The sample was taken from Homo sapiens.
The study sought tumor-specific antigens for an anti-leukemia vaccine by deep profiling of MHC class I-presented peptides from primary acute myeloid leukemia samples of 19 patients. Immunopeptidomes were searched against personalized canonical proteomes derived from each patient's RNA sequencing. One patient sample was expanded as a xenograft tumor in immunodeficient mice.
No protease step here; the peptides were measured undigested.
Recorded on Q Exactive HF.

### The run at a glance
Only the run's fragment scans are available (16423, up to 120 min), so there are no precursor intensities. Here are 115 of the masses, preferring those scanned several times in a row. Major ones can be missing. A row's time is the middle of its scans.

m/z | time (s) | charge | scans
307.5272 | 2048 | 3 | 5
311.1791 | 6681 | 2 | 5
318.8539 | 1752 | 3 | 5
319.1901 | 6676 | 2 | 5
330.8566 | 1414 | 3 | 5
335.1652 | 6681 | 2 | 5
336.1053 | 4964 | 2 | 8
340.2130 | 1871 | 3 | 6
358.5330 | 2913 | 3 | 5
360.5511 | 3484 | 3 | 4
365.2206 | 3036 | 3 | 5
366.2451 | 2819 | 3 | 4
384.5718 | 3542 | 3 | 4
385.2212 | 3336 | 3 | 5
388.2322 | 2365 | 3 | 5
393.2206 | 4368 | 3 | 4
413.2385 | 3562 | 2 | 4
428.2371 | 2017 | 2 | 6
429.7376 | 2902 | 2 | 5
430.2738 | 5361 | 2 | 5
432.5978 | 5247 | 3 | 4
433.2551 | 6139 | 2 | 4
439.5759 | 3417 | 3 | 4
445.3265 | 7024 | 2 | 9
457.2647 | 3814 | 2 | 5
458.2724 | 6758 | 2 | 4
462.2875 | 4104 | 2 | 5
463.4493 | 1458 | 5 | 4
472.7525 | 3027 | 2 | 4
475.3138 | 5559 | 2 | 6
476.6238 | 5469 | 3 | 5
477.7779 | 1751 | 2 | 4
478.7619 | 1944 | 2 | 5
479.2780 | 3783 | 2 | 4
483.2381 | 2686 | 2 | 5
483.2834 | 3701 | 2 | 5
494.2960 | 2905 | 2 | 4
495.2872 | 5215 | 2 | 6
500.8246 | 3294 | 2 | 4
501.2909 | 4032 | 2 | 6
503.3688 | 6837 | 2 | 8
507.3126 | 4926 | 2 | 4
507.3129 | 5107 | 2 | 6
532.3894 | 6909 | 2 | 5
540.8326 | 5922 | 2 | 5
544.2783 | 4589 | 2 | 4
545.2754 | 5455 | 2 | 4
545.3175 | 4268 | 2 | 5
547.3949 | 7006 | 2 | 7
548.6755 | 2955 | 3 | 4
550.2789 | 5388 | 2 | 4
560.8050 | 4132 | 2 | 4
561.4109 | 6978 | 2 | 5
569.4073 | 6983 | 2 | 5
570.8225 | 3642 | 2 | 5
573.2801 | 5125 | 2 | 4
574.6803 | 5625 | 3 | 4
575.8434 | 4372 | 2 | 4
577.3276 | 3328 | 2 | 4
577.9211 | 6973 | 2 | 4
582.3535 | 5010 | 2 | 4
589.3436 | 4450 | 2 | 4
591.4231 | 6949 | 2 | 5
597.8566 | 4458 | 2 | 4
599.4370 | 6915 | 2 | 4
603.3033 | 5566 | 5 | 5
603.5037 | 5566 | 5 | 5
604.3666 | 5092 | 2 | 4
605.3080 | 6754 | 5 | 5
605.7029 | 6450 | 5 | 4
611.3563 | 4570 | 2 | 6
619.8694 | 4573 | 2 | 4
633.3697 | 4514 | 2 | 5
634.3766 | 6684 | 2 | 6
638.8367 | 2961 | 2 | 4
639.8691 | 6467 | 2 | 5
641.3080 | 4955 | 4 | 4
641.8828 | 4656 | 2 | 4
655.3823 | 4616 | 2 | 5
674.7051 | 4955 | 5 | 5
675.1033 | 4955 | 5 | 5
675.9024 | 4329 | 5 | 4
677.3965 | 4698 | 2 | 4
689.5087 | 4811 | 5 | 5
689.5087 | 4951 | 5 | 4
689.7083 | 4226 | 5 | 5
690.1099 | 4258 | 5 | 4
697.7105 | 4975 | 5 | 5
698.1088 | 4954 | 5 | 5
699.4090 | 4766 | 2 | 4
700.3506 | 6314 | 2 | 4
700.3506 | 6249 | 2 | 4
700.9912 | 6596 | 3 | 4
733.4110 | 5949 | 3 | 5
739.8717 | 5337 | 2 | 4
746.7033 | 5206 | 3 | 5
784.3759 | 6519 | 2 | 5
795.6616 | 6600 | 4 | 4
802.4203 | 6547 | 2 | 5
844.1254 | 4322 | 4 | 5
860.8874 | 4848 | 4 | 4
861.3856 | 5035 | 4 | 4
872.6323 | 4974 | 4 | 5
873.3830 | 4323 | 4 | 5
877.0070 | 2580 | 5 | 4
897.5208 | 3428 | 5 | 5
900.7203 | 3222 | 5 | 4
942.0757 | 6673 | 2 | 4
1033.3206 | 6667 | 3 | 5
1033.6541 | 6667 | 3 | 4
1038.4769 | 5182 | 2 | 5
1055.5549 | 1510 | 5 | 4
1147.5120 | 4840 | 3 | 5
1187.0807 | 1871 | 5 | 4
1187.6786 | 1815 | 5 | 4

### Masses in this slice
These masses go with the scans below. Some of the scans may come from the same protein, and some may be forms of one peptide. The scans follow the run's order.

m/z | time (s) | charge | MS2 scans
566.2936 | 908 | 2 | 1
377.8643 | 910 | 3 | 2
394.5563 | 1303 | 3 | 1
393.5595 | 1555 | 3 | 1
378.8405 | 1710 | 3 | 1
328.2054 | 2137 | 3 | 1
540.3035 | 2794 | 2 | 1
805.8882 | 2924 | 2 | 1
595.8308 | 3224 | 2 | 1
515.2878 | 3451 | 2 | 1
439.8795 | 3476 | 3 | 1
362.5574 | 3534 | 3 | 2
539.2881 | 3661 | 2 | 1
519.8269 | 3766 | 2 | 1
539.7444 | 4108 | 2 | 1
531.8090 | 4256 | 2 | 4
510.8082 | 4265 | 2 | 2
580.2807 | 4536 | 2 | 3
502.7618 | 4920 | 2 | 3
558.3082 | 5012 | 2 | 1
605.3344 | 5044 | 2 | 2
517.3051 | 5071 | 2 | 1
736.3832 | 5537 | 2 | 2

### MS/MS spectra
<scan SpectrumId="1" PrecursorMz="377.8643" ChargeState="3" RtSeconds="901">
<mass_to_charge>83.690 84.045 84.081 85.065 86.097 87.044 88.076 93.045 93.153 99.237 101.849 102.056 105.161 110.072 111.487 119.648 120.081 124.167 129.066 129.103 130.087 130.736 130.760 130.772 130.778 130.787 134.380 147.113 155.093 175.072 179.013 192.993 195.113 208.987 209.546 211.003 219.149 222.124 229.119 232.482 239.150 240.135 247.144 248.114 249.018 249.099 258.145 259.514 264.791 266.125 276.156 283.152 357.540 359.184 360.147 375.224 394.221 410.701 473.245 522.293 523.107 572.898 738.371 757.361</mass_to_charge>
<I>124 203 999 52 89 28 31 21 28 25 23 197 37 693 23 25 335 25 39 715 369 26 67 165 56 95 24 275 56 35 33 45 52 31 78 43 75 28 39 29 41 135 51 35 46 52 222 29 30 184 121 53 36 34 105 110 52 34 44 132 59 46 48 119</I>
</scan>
Marked peaks: 147.113: y1; 276.156: y2; 375.224: y3; 522.293: y4; 738.371: y6; 266.125: b2; 394.221: b3; 757.361: b6; 129.103: y1-18; 130.087: y1-17; 258.145: y2-18; 248.114: b2-18; 249.099: b2-17; 84.045: Imm-E-18; 84.081: Imm-K-17; 102.056: Imm-E; 110.072: Imm-H; 120.081: Imm-F
Peptide call: HQKSEFVEK, probability 99%
Source protein: Pyrin (MEFV, O15553)

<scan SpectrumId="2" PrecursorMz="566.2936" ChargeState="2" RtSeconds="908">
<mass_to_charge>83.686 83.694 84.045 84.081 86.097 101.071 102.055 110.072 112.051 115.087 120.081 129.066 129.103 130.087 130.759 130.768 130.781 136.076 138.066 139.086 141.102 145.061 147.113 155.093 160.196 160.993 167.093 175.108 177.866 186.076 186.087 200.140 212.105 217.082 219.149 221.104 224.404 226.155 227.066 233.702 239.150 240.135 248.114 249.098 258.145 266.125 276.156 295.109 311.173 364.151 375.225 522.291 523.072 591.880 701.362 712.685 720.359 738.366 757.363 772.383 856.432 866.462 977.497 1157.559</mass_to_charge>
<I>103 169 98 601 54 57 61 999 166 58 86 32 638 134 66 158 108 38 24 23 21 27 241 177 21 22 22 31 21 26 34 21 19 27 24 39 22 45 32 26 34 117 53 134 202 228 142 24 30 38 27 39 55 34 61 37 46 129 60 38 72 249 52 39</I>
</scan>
Same neutral mass as scan 1, in a different charge state and at about the same time. The peaks in common include that scan's b2, b6, y1, y2, y3, y4 and y6.
Marked peaks: 147.113: y1; 276.156: y2; 375.225: y3; 522.291: y4; 738.366: y6; 866.462: y7; 266.125: b2; 757.363: b6; 856.432: b7; 129.103: y1-18; 130.087: y1-17; 258.145: y2-18; 720.359: y6-18; 977.497: y8-17; 248.114: b2-18; 249.098: b2-17; 217.082: int(SE); 364.151: int(SEF); 84.045: Imm-E-18; 84.081: Imm-K-17; 101.071: Imm-Q; 102.055: Imm-E; 110.072: Imm-H; 120.081: Imm-F
Peptide call: HQKSEFVEK, probability 99%
Source protein: Pyrin (MEFV, O15553)

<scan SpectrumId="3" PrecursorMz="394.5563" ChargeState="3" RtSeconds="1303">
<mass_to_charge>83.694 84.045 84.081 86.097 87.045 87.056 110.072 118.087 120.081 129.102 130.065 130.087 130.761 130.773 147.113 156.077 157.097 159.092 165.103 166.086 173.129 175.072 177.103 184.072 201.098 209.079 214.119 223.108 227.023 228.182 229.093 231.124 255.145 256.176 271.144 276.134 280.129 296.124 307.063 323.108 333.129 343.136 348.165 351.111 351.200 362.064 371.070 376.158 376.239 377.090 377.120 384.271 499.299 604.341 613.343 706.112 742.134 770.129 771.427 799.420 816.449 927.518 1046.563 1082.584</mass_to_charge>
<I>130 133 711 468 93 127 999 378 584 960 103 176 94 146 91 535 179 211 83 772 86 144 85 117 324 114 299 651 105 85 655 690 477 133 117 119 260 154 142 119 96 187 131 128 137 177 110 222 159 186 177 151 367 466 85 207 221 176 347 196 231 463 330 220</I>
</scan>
Marked peaks: 118.087: y1; 255.145: y2; 256.176: b2; 384.271: b3; 499.299: b4; 613.343: b5; 799.420: b6; 927.518: b7; 120.081: b2-17^2; 1046.563: b8-18; 228.182: a2; 771.427: a6; 84.081: Imm-K-17; 87.056: Imm-N; 110.072: Imm-H; 159.092: Imm-W
Peptide call: RVKDNWKHV, probability 99%
Source protein: Intermembrane lipid transfer protein VPS13D (VPS13D, Q5THJ4)

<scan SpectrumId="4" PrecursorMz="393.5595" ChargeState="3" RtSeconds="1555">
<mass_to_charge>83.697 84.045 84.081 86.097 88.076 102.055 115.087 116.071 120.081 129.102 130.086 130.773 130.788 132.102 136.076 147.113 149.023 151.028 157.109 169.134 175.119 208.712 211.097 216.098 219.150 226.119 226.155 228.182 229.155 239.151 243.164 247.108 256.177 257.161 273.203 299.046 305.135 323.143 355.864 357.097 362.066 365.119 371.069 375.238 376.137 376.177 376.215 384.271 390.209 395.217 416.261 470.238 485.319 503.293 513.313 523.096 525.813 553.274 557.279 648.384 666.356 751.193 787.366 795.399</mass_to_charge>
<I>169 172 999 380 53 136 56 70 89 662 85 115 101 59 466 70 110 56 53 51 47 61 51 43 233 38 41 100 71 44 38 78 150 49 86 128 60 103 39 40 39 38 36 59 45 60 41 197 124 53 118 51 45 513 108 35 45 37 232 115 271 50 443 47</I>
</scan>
Marked peaks: 132.102: y1; 416.261: y3; 503.293: y4; 666.356: y5; 795.399: y6; 256.177: b2; 384.271: b3; 513.313: b4; 257.161: b4^2; 239.151: b2-17; 120.081: b2-17^2; 228.182: a2; 485.319: a4; 84.045: Imm-E-18; 84.081: Imm-K-17; 86.097: Imm-L/I; 102.055: Imm-E; 136.076: Imm-Y
Peptide call: RVKEYSQRL, probability 99%
Source protein: AarF domain-containing protein kinase 1 (ADCK1, Q86TW2)

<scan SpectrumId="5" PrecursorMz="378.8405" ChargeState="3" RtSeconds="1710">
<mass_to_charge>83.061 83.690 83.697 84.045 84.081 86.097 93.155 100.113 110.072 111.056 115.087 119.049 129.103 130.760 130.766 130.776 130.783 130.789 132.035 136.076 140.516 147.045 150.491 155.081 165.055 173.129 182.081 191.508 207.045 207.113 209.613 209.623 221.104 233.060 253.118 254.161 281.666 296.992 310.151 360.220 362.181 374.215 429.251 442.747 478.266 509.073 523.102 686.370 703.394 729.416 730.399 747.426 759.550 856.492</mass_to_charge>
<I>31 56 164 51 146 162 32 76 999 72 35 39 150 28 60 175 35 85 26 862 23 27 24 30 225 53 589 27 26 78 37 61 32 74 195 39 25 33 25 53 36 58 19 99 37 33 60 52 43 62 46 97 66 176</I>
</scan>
Marked peaks: none
Peptide call: none found

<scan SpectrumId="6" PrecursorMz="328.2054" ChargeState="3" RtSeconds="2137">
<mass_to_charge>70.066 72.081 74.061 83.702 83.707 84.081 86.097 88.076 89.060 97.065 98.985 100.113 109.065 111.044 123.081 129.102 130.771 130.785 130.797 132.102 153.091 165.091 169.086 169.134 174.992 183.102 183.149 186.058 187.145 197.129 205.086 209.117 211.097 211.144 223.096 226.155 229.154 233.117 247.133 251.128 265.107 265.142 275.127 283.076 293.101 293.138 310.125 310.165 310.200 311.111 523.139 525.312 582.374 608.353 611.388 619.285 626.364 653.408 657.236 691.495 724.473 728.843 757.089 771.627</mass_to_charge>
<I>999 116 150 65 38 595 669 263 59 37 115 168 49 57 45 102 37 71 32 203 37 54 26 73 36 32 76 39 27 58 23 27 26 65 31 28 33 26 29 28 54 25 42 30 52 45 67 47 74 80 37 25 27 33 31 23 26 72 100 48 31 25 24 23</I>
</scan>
Marked peaks: 132.102: y1; 229.154: y2; 226.155: b2; 582.374: b5; 653.408: b6; 211.144: y2-18; 525.312: int(PRTVA); 626.364: int(PRTVAT); 70.066: Imm-P; 72.081: Imm-V; 74.061: Imm-T; 84.081: Imm-K-17; 86.097: Imm-L/I
Peptide call: KPRTVATPL, probability 95%
Source protein: Eukaryotic translation initiation factor 4H (EIF4H, Q15056)

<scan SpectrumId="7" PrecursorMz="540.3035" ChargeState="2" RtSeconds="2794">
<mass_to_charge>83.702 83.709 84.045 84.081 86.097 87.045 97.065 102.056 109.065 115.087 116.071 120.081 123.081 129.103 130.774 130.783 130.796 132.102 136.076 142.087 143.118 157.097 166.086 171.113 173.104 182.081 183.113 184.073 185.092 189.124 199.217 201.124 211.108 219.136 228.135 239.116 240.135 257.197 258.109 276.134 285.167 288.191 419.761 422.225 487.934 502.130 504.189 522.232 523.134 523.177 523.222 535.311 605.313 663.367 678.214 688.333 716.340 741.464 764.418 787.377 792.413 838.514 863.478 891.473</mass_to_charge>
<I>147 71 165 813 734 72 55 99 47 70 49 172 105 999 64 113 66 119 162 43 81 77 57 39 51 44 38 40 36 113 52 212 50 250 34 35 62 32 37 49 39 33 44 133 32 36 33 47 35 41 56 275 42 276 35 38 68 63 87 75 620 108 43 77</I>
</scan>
Marked peaks: 132.102: y1; 189.124: y2; 288.191: y3; 285.167: b2; 422.225: b3; 535.311: b4; 663.367: b5; 792.413: b6; 891.473: b7; 171.113: y2-18; 764.418: a6; 84.045: Imm-E-18; 86.097: Imm-L/I; 102.056: Imm-E
Peptide call: RQHLQEVGL, probability 99%
Source protein: DNA damage-binding protein 1 (DDB1, Q16531)

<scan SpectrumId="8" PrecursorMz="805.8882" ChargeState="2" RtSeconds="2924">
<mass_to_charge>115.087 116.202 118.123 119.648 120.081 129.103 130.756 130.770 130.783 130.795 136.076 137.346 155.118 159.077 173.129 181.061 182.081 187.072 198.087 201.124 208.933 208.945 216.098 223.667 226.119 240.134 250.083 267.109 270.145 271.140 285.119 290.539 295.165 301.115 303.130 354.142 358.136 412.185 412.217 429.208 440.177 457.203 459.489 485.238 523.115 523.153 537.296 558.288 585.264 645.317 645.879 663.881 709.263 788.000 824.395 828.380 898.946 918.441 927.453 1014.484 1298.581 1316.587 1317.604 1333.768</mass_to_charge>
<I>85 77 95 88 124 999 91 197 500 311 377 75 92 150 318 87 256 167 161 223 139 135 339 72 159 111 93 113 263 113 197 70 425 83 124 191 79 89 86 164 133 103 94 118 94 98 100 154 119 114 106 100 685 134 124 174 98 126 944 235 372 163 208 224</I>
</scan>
Marked peaks: 182.081: y1; 295.165: y2; 187.072: b2; 301.115: b3; 358.136: b4; 457.203: b5; 585.264: b6; 828.380: b8; 927.453: b9; 1014.484: b10; 440.177: b5-17; 1298.581: b13-18; 159.077: a2; 429.208: a5; 271.140: int(NGV); 285.119: int(SQS-18); 303.130: int(SQS); 136.076: Imm-Y
Peptide call: GENGVQKDVSQSSIY, probability 99%
Source protein: Semenogelin-1 (SEMG1, P04279)

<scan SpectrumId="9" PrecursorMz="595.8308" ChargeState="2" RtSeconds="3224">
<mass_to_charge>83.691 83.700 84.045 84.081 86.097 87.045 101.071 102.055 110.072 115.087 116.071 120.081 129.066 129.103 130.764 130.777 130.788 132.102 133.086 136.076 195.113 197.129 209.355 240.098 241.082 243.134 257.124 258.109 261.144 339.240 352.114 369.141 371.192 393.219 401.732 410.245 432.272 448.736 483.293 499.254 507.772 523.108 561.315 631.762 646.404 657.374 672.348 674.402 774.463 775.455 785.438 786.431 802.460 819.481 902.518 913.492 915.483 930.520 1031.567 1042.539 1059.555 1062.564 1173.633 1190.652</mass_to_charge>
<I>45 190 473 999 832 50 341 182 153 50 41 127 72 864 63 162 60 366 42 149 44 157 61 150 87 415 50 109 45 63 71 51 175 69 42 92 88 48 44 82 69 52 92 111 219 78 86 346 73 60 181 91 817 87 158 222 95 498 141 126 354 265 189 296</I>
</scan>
Marked peaks: 132.102: y1; 261.144: y2; 915.483: y7; 1062.564: y8; 432.272: b3; 561.315: b4; 674.402: b5; 802.460: b6; 401.732: b6^2; 930.520: b7; 1059.555: b8; 243.134: y2-18; 371.192: y3-18; 499.254: y4-18; 657.374: b5-17; 785.438: b6-17; 393.219: b6-17^2; 913.492: b7-17; 1042.539: b8-17; 646.404: a5; 774.463: a6; 902.518: a7; 1031.567: a8; 1190.652: precursor; 240.098: int(QE-18); 257.124: int(QQ); 258.109: int(QE); 84.045: Imm-E-18; 84.081: Imm-K-17; 86.097: Imm-L/I; 101.071: Imm-Q; 102.055: Imm-E; 120.081: Imm-F
Peptide call: KFREIQQEL, probability 99%
Source protein: Protein SON (SON, P18583)

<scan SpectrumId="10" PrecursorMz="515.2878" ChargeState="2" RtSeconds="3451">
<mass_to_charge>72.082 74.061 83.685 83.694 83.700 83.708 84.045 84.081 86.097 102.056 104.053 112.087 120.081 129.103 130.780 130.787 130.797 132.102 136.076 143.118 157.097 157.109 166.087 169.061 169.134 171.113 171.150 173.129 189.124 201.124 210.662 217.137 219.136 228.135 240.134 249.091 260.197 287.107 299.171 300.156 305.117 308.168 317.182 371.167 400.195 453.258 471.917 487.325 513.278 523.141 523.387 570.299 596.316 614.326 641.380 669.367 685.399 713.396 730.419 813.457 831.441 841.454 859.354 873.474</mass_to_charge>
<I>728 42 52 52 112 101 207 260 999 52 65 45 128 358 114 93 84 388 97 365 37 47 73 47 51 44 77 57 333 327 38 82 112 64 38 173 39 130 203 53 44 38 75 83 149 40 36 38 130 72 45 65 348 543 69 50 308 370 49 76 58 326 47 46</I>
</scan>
Marked peaks: 132.102: y1; 189.124: y2; 317.182: y3; 873.474: y8; 400.195: b3; 513.278: b4; 614.326: b5; 713.396: b6; 841.454: b7; 171.113: y2-18; 299.171: y3-18; 300.156: y3-17; 596.316: b5-18; 685.399: a6; 813.457: a7; 173.129: int(TV-28); 201.124: int(TV); 228.135: int(VQ); 72.082: Imm-V; 74.061: Imm-T; 84.045: Imm-Q-17; 86.097: Imm-L/I; 112.087: Imm-R-17
Peptide call: RQDLTVQGI, probability 99%
Source protein: Leukocyte receptor cluster member 8 (LENG8, Q96PV6)

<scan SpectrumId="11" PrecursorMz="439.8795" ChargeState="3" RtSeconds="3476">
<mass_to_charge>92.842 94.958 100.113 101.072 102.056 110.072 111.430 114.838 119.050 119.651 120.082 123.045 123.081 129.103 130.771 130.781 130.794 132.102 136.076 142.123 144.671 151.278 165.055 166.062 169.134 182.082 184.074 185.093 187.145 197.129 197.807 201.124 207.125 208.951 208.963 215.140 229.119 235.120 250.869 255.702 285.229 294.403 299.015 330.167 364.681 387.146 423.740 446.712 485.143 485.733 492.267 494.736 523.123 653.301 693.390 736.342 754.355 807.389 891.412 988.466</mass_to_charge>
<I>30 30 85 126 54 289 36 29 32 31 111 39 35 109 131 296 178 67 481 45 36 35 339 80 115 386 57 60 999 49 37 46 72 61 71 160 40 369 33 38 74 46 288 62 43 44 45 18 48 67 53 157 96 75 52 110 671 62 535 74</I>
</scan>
Marked peaks: 182.082: y1; 653.301: y4; 754.355: y5; 891.412: y6; 988.466: y7; 494.736: y7^2; 215.140: b2; 330.167: b3; 736.342: y5-18; 485.733: y7-18^2; 197.129: b2-18; 187.145: a2; 201.124: int(LD-28); 207.125: int(PH-28); 229.119: int(LD); 235.120: int(PH); 492.267: int(PHTR); 807.389: int(PHTRWE); 102.056: Imm-E; 110.072: Imm-H; 136.076: Imm-Y
Peptide call: TLDPHTRWEY, probability 99%
Source protein: Hepatocyte growth factor (HGF, P14210)

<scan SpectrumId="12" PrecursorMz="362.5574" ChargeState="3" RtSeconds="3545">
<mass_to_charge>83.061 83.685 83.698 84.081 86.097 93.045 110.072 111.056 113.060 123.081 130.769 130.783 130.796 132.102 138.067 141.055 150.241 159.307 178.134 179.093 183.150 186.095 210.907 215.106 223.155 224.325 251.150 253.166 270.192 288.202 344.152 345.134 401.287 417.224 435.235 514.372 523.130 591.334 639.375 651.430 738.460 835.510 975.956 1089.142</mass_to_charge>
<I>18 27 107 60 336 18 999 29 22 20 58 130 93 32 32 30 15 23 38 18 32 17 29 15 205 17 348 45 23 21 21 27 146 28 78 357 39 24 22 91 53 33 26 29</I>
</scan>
Marked peaks: 132.102: y1; 401.287: y3; 514.372: y4; 651.430: y5; 738.460: y6; 835.510: y7; 251.150: b2; 435.235: b4; 417.224: b4-18; 223.155: a2; 270.192: int(IR); 591.334: int(PSHIR); 86.097: Imm-L/I; 110.072: Imm-H
Peptide call: HLPSHIRIL, probability 99%
Source protein: Pseudouridylate synthase 1 homolog (PUS1, Q9Y606)

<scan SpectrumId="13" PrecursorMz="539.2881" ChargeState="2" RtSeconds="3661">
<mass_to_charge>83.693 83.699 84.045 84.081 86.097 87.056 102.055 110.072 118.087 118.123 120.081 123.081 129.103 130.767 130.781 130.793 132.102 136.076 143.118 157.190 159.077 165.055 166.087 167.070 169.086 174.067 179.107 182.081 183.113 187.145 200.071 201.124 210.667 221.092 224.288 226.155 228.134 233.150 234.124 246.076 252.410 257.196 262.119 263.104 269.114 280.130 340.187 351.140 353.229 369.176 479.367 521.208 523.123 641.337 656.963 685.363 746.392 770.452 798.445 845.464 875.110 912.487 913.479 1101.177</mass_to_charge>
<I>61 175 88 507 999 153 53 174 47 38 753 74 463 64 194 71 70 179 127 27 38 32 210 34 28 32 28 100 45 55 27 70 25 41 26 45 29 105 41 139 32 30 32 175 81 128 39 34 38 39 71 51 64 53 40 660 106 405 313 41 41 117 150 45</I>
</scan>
Marked peaks: 166.087: y1; 280.130: y2; 226.155: b2; 685.363: b6; 798.445: b7; 912.487: b8; 262.119: y2-18; 263.104: y2-17; 770.452: a7; 228.134: int(IN); 84.081: Imm-K-17; 86.097: Imm-L/I; 87.056: Imm-N; 120.081: Imm-F
Peptide call: KPTDSRINF, probability 70% or RPVSSTGINF, probability 15%
More than one sequence is compatible with the scan.
Source protein: DBF4-type zinc finger-containing protein 2 (ZDBF2, Q9HCK1), if the peptide is right

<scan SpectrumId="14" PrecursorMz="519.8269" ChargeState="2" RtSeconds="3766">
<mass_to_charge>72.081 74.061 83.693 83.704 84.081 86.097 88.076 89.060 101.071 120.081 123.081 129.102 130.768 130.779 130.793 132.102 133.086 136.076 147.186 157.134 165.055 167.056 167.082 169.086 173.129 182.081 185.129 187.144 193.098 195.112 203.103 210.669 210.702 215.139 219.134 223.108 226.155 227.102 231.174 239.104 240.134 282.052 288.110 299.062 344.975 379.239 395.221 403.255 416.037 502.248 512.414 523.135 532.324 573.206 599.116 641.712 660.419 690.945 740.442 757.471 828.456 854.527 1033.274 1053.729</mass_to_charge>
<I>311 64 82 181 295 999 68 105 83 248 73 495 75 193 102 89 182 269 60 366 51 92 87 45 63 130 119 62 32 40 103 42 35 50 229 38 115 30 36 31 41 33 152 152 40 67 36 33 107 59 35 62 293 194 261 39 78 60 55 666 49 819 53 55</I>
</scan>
Marked peaks: 132.102: y1; 532.324: y4; 660.419: y5; 757.471: y6; 854.527: y7; 185.129: b2; 740.442: y6-17; 157.134: a2; 195.112: int(PP); 226.155: int(PK); 84.081: Imm-K-17; 86.097: Imm-L/I; 120.081: Imm-F
Peptide call: ALPPKPRFL, probability 99%
Source protein: Zinc finger protein 217 (ZNF217, O75362)

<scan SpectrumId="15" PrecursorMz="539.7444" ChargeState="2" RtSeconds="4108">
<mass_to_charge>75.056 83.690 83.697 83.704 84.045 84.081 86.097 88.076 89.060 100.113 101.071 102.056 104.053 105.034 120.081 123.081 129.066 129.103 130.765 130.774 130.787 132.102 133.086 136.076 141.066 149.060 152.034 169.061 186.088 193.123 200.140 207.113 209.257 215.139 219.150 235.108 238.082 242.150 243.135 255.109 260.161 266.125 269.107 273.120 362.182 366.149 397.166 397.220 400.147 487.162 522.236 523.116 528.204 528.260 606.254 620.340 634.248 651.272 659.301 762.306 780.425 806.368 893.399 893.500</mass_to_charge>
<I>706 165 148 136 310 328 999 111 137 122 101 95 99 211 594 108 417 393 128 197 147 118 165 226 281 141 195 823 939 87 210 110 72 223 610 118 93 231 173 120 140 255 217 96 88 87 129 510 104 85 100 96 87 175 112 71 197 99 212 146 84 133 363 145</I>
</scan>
Marked peaks: 132.102: y1; 260.161: y2; 397.220: y3; 528.260: y4; 659.301: y5; 806.368: y6; 893.399: y7; 186.088: b2; 273.120: b3; 242.150: y2-18; 243.135: y2-17; 169.061: b2-17; 255.109: b3-18; 366.149: int(SFM); 397.166: int(MHQ); 400.147: int(MMH); 528.204: int(MMHQ); 84.045: Imm-Q-17; 86.097: Imm-L/I; 101.071: Imm-Q; 104.053: Imm-M; 120.081: Imm-F
Peptide call: GQSFMMHQI, probability 99%
Source protein: Pseudouridylate synthase 1 homolog (PUS1, Q9Y606)

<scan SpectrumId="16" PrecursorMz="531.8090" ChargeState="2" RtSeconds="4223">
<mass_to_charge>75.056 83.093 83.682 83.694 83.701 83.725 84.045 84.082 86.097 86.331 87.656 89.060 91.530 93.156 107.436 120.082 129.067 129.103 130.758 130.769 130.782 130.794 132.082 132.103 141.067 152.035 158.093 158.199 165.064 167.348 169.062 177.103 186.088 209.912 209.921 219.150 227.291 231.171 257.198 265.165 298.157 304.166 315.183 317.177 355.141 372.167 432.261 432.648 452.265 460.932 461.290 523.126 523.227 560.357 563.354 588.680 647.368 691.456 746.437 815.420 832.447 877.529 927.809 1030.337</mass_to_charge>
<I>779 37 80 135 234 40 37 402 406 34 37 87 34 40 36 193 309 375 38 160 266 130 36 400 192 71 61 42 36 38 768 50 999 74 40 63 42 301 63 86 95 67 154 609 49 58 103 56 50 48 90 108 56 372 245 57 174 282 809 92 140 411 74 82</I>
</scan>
Marked peaks: 132.103: y1; 231.171: y2; 563.354: y5; 691.456: y6; 877.529: y7; 186.088: b2; 372.167: b3; 832.447: b7; 169.062: b2-17; 355.141: b3-17; 815.420: b7-17; 158.093: a2; 304.166: int(GFV); 432.261: int(KGFV); 461.290: int(KKGF); 84.045: Imm-Q-17; 84.082: Imm-K-17; 86.097: Imm-L/I; 120.082: Imm-F
Peptide call: GQWKKGFVL, probability 99%
Source protein: SERPINE1 mRNA-binding protein 1 (SERBP1, Q8NC51)

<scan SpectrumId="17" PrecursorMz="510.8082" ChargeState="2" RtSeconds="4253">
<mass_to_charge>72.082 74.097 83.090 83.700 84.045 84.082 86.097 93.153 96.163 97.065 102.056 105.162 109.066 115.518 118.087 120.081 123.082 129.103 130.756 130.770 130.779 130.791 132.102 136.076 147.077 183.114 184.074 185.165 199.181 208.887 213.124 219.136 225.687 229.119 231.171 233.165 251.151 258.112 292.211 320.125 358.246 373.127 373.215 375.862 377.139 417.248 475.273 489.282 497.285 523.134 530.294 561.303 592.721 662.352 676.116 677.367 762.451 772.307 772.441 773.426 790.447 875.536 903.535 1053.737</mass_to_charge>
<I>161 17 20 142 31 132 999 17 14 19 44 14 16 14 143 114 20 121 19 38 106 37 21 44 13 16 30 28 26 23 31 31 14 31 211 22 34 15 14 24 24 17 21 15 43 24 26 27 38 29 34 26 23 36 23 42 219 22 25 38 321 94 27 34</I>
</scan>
Marked peaks: 118.087: y1; 231.171: y2; 358.246: b3; 530.294: b5; 677.367: b6; 790.447: b7; 903.535: b8; 213.124: b2-17; 772.441: b7-18; 773.426: b7-17; 762.451: a7; 875.536: a8; 320.125: int(GDF); 72.082: Imm-V; 84.082: Imm-K-17; 86.097: Imm-L/I; 120.081: Imm-F
Peptide call: KTKGDFILV, probability 99%
Source protein: DNA damage-binding protein 1 (DDB1, Q16531)

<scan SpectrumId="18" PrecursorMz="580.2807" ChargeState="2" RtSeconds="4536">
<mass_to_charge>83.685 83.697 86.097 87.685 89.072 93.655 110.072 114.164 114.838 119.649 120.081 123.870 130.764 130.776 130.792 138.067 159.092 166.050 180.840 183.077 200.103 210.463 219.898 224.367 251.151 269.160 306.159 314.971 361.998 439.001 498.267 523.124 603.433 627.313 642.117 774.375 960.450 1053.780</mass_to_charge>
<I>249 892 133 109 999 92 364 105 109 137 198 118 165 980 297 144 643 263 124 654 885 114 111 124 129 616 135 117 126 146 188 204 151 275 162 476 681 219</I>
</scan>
Marked peaks: 269.160: y2; 498.267: y4; 627.313: y5; 774.375: y6; 960.450: y7; 200.103: b2; 251.151: y2-18; 183.077: b2-17; 86.097: Imm-L/I; 110.072: Imm-H; 120.081: Imm-F; 159.092: Imm-W
Peptide call: AQWFETQHI, probability 99%
Source protein: Non-secretory ribonuclease (RNASE2, P10153)

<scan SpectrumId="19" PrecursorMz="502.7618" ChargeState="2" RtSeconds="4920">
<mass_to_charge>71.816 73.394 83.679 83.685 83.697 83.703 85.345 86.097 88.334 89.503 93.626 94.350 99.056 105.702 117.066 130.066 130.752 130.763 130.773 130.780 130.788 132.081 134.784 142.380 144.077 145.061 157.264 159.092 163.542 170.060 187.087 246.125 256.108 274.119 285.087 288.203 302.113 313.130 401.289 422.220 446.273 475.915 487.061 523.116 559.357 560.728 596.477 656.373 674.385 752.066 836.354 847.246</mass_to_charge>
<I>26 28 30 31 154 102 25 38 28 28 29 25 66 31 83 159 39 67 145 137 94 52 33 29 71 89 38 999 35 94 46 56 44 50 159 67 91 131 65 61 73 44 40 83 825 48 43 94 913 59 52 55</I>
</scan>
Marked peaks: 288.203: y2; 401.289: y3; 559.357: y5; 674.385: y6; 145.061: b2; 656.373: y6-18; 422.220: y7-17^2; 313.130: b3-18; 117.066: a2; 246.125: int(SW-28); 256.108: int(SW-18); 274.119: int(SW); 302.113: int(WD); 86.097: Imm-L/I; 159.092: Imm-W
Peptide call: GSWDGTLRL, probability 99%
Source protein: Small ribosomal subunit protein RACK1 (RACK1, P63244)

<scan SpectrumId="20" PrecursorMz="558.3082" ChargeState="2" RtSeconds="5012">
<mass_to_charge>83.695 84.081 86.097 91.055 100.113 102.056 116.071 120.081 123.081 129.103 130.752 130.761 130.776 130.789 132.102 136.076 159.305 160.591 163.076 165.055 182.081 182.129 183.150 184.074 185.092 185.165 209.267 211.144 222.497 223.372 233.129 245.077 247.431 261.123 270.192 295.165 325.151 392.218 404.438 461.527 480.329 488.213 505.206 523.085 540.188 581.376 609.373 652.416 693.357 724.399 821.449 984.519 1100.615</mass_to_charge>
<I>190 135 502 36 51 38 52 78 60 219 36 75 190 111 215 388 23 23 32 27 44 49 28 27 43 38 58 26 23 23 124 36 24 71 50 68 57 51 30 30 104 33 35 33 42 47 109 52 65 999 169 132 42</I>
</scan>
Marked peaks: 132.102: y1; 295.165: y2; 392.218: y3; 270.192: b2; 480.329: b4; 609.373: b5; 724.399: b6; 821.449: b7; 984.519: b8; 581.376: a5; 183.150: int(LP-28); 211.144: int(LP); 233.129: int(PY-28); 245.077: int(ED); 261.123: int(PY); 86.097: Imm-L/I; 102.056: Imm-E; 136.076: Imm-Y
Peptide call: RLPIEDPYL, probability 99%
Source protein: SWI/SNF complex subunit SMARCC1 (SMARCC1, Q92922) (or a close relative)

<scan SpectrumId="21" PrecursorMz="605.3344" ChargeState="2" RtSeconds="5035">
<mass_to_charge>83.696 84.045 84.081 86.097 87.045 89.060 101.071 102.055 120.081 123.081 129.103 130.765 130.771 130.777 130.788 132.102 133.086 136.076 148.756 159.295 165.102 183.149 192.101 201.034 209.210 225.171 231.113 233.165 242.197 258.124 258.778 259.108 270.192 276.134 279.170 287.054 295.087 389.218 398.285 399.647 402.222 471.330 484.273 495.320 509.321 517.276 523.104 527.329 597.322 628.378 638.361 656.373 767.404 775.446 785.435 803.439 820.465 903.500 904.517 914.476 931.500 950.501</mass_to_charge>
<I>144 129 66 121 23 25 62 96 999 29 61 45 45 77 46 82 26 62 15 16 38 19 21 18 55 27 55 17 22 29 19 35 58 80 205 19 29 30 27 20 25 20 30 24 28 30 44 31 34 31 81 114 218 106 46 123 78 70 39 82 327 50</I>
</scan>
Marked peaks: 132.102: y1; 279.170: y2; 270.192: b2; 398.285: b3; 527.329: b4; 656.373: b5; 803.439: b6; 402.222: b6^2; 931.500: b7; 389.218: y3-18; 509.321: b4-18; 638.361: b5-18; 785.435: b6-18; 914.476: b7-17; 242.197: a2; 628.378: a5; 775.446: a6; 903.500: a7; 276.134: int(FQ); 84.045: Imm-E-18; 84.081: Imm-K-17; 86.097: Imm-L/I; 101.071: Imm-Q; 102.055: Imm-E; 120.081: Imm-F
Peptide call: RIKEEFQFL, probability 99%
Source protein: Transducin-like enhancer protein 4 (TLE4, Q04727) (or a close relative)

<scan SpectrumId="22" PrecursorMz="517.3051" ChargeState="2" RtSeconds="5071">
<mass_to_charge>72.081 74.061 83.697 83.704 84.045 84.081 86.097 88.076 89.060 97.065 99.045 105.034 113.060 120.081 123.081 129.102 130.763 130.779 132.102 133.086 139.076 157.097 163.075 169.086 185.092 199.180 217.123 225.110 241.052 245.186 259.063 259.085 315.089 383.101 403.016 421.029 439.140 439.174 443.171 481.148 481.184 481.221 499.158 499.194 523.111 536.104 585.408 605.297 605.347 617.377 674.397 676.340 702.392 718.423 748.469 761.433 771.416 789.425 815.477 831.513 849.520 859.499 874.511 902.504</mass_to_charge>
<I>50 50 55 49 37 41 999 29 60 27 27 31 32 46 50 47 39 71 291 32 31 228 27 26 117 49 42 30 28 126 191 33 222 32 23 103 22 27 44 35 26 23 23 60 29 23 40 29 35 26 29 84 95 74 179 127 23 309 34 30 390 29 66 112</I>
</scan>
Marked peaks: 132.102: y1; 245.186: y2; 585.408: y5; 748.469: y6; 849.520: y7; 185.092: b2; 676.340: b6; 789.425: b7; 902.504: b8; 831.513: y7-18; 771.416: b7-18; 157.097: a2; 761.433: a7; 874.511: a8; 702.392: int(PTYRAL); 74.061: Imm-T; 86.097: Imm-L/I
Peptide call: SPTYRALLL, probability 99%
Source protein: Regulator of G-protein signaling 19 (RGS19, P49795)

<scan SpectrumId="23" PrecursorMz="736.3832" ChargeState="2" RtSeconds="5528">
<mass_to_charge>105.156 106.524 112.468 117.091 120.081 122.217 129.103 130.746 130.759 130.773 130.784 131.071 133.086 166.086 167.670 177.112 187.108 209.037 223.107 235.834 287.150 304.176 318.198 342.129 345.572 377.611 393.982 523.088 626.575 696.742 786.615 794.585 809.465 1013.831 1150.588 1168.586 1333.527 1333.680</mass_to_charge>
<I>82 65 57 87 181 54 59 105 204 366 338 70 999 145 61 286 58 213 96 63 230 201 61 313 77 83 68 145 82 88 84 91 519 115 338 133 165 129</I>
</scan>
Marked peaks: 166.086: y1; 223.107: y2; 1168.586: y11; 304.176: b2; 809.465: b7; 1150.588: b10; 287.150: b2-17; 342.129: int(PED); 120.081: Imm-F
Peptide call: FRPPPLTPEDVGF, probability 90%
Source protein: Histone-lysine N-methyltransferase 2A (KMT2A, Q03164)

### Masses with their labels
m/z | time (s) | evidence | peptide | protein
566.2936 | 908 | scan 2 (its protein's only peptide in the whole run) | HQKSEFVEK | MEFV (rests on one peptide)
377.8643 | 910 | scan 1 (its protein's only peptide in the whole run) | HQKSEFVEK | MEFV (rests on one peptide)
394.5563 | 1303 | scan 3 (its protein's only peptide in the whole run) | RVKDNWKHV | VPS13D (rests on one peptide)
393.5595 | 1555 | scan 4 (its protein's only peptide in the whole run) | RVKEYSQRL | ADCK1 (rests on one peptide)
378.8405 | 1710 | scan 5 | no label | -
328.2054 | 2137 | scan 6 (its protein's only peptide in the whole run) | KPRTVATPL | EIF4H (rests on one peptide)
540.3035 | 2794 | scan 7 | RQHLQEVGL | DDB1
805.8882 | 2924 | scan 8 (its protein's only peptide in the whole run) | GENGVQKDVSQSSIY | SEMG1 (rests on one peptide)
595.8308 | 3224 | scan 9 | KFREIQQEL | SON
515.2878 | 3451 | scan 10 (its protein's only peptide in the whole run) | RQDLTVQGI | LENG8 (rests on one peptide)
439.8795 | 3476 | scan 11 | TLDPHTRWEY | HGF
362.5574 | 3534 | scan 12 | HLPSHIRIL | PUS1
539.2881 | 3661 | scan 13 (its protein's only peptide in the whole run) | KPTDSRINF (uncertain) | ZDBF2, if the peptide is right (rests on one peptide)
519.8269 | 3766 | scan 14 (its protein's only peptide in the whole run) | ALPPKPRFL | ZNF217 (rests on one peptide)
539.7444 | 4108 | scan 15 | GQSFMMHQI | PUS1
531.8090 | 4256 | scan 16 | GQWKKGFVL | SERBP1
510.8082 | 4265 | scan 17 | KTKGDFILV | DDB1
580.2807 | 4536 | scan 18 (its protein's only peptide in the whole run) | AQWFETQHI | RNASE2 (rests on one peptide)
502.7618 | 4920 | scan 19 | GSWDGTLRL | RACK1
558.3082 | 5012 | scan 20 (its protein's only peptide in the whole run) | RLPIEDPYL | SMARCC1 (or a close relative) (rests on one peptide)
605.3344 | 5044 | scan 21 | RIKEEFQFL | TLE4 (or a close relative)
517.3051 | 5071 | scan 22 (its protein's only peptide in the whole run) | SPTYRALLL | RGS19 (rests on one peptide)
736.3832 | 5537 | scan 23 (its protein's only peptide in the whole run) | FRPPPLTPEDVGF | KMT2A (rests on one peptide)

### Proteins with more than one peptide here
- Scans 7 and 17: 2 peptides of DNA damage-binding protein 1 (DDB1, Q16531). These scans cover residues 915-923 and 989-997 of its 1140 residues.
- Scans 12 and 15: 2 peptides of Pseudouridylate synthase 1 homolog (PUS1, Q9Y606). These scans cover residues 173-181 and 286-294 of its 427 residues.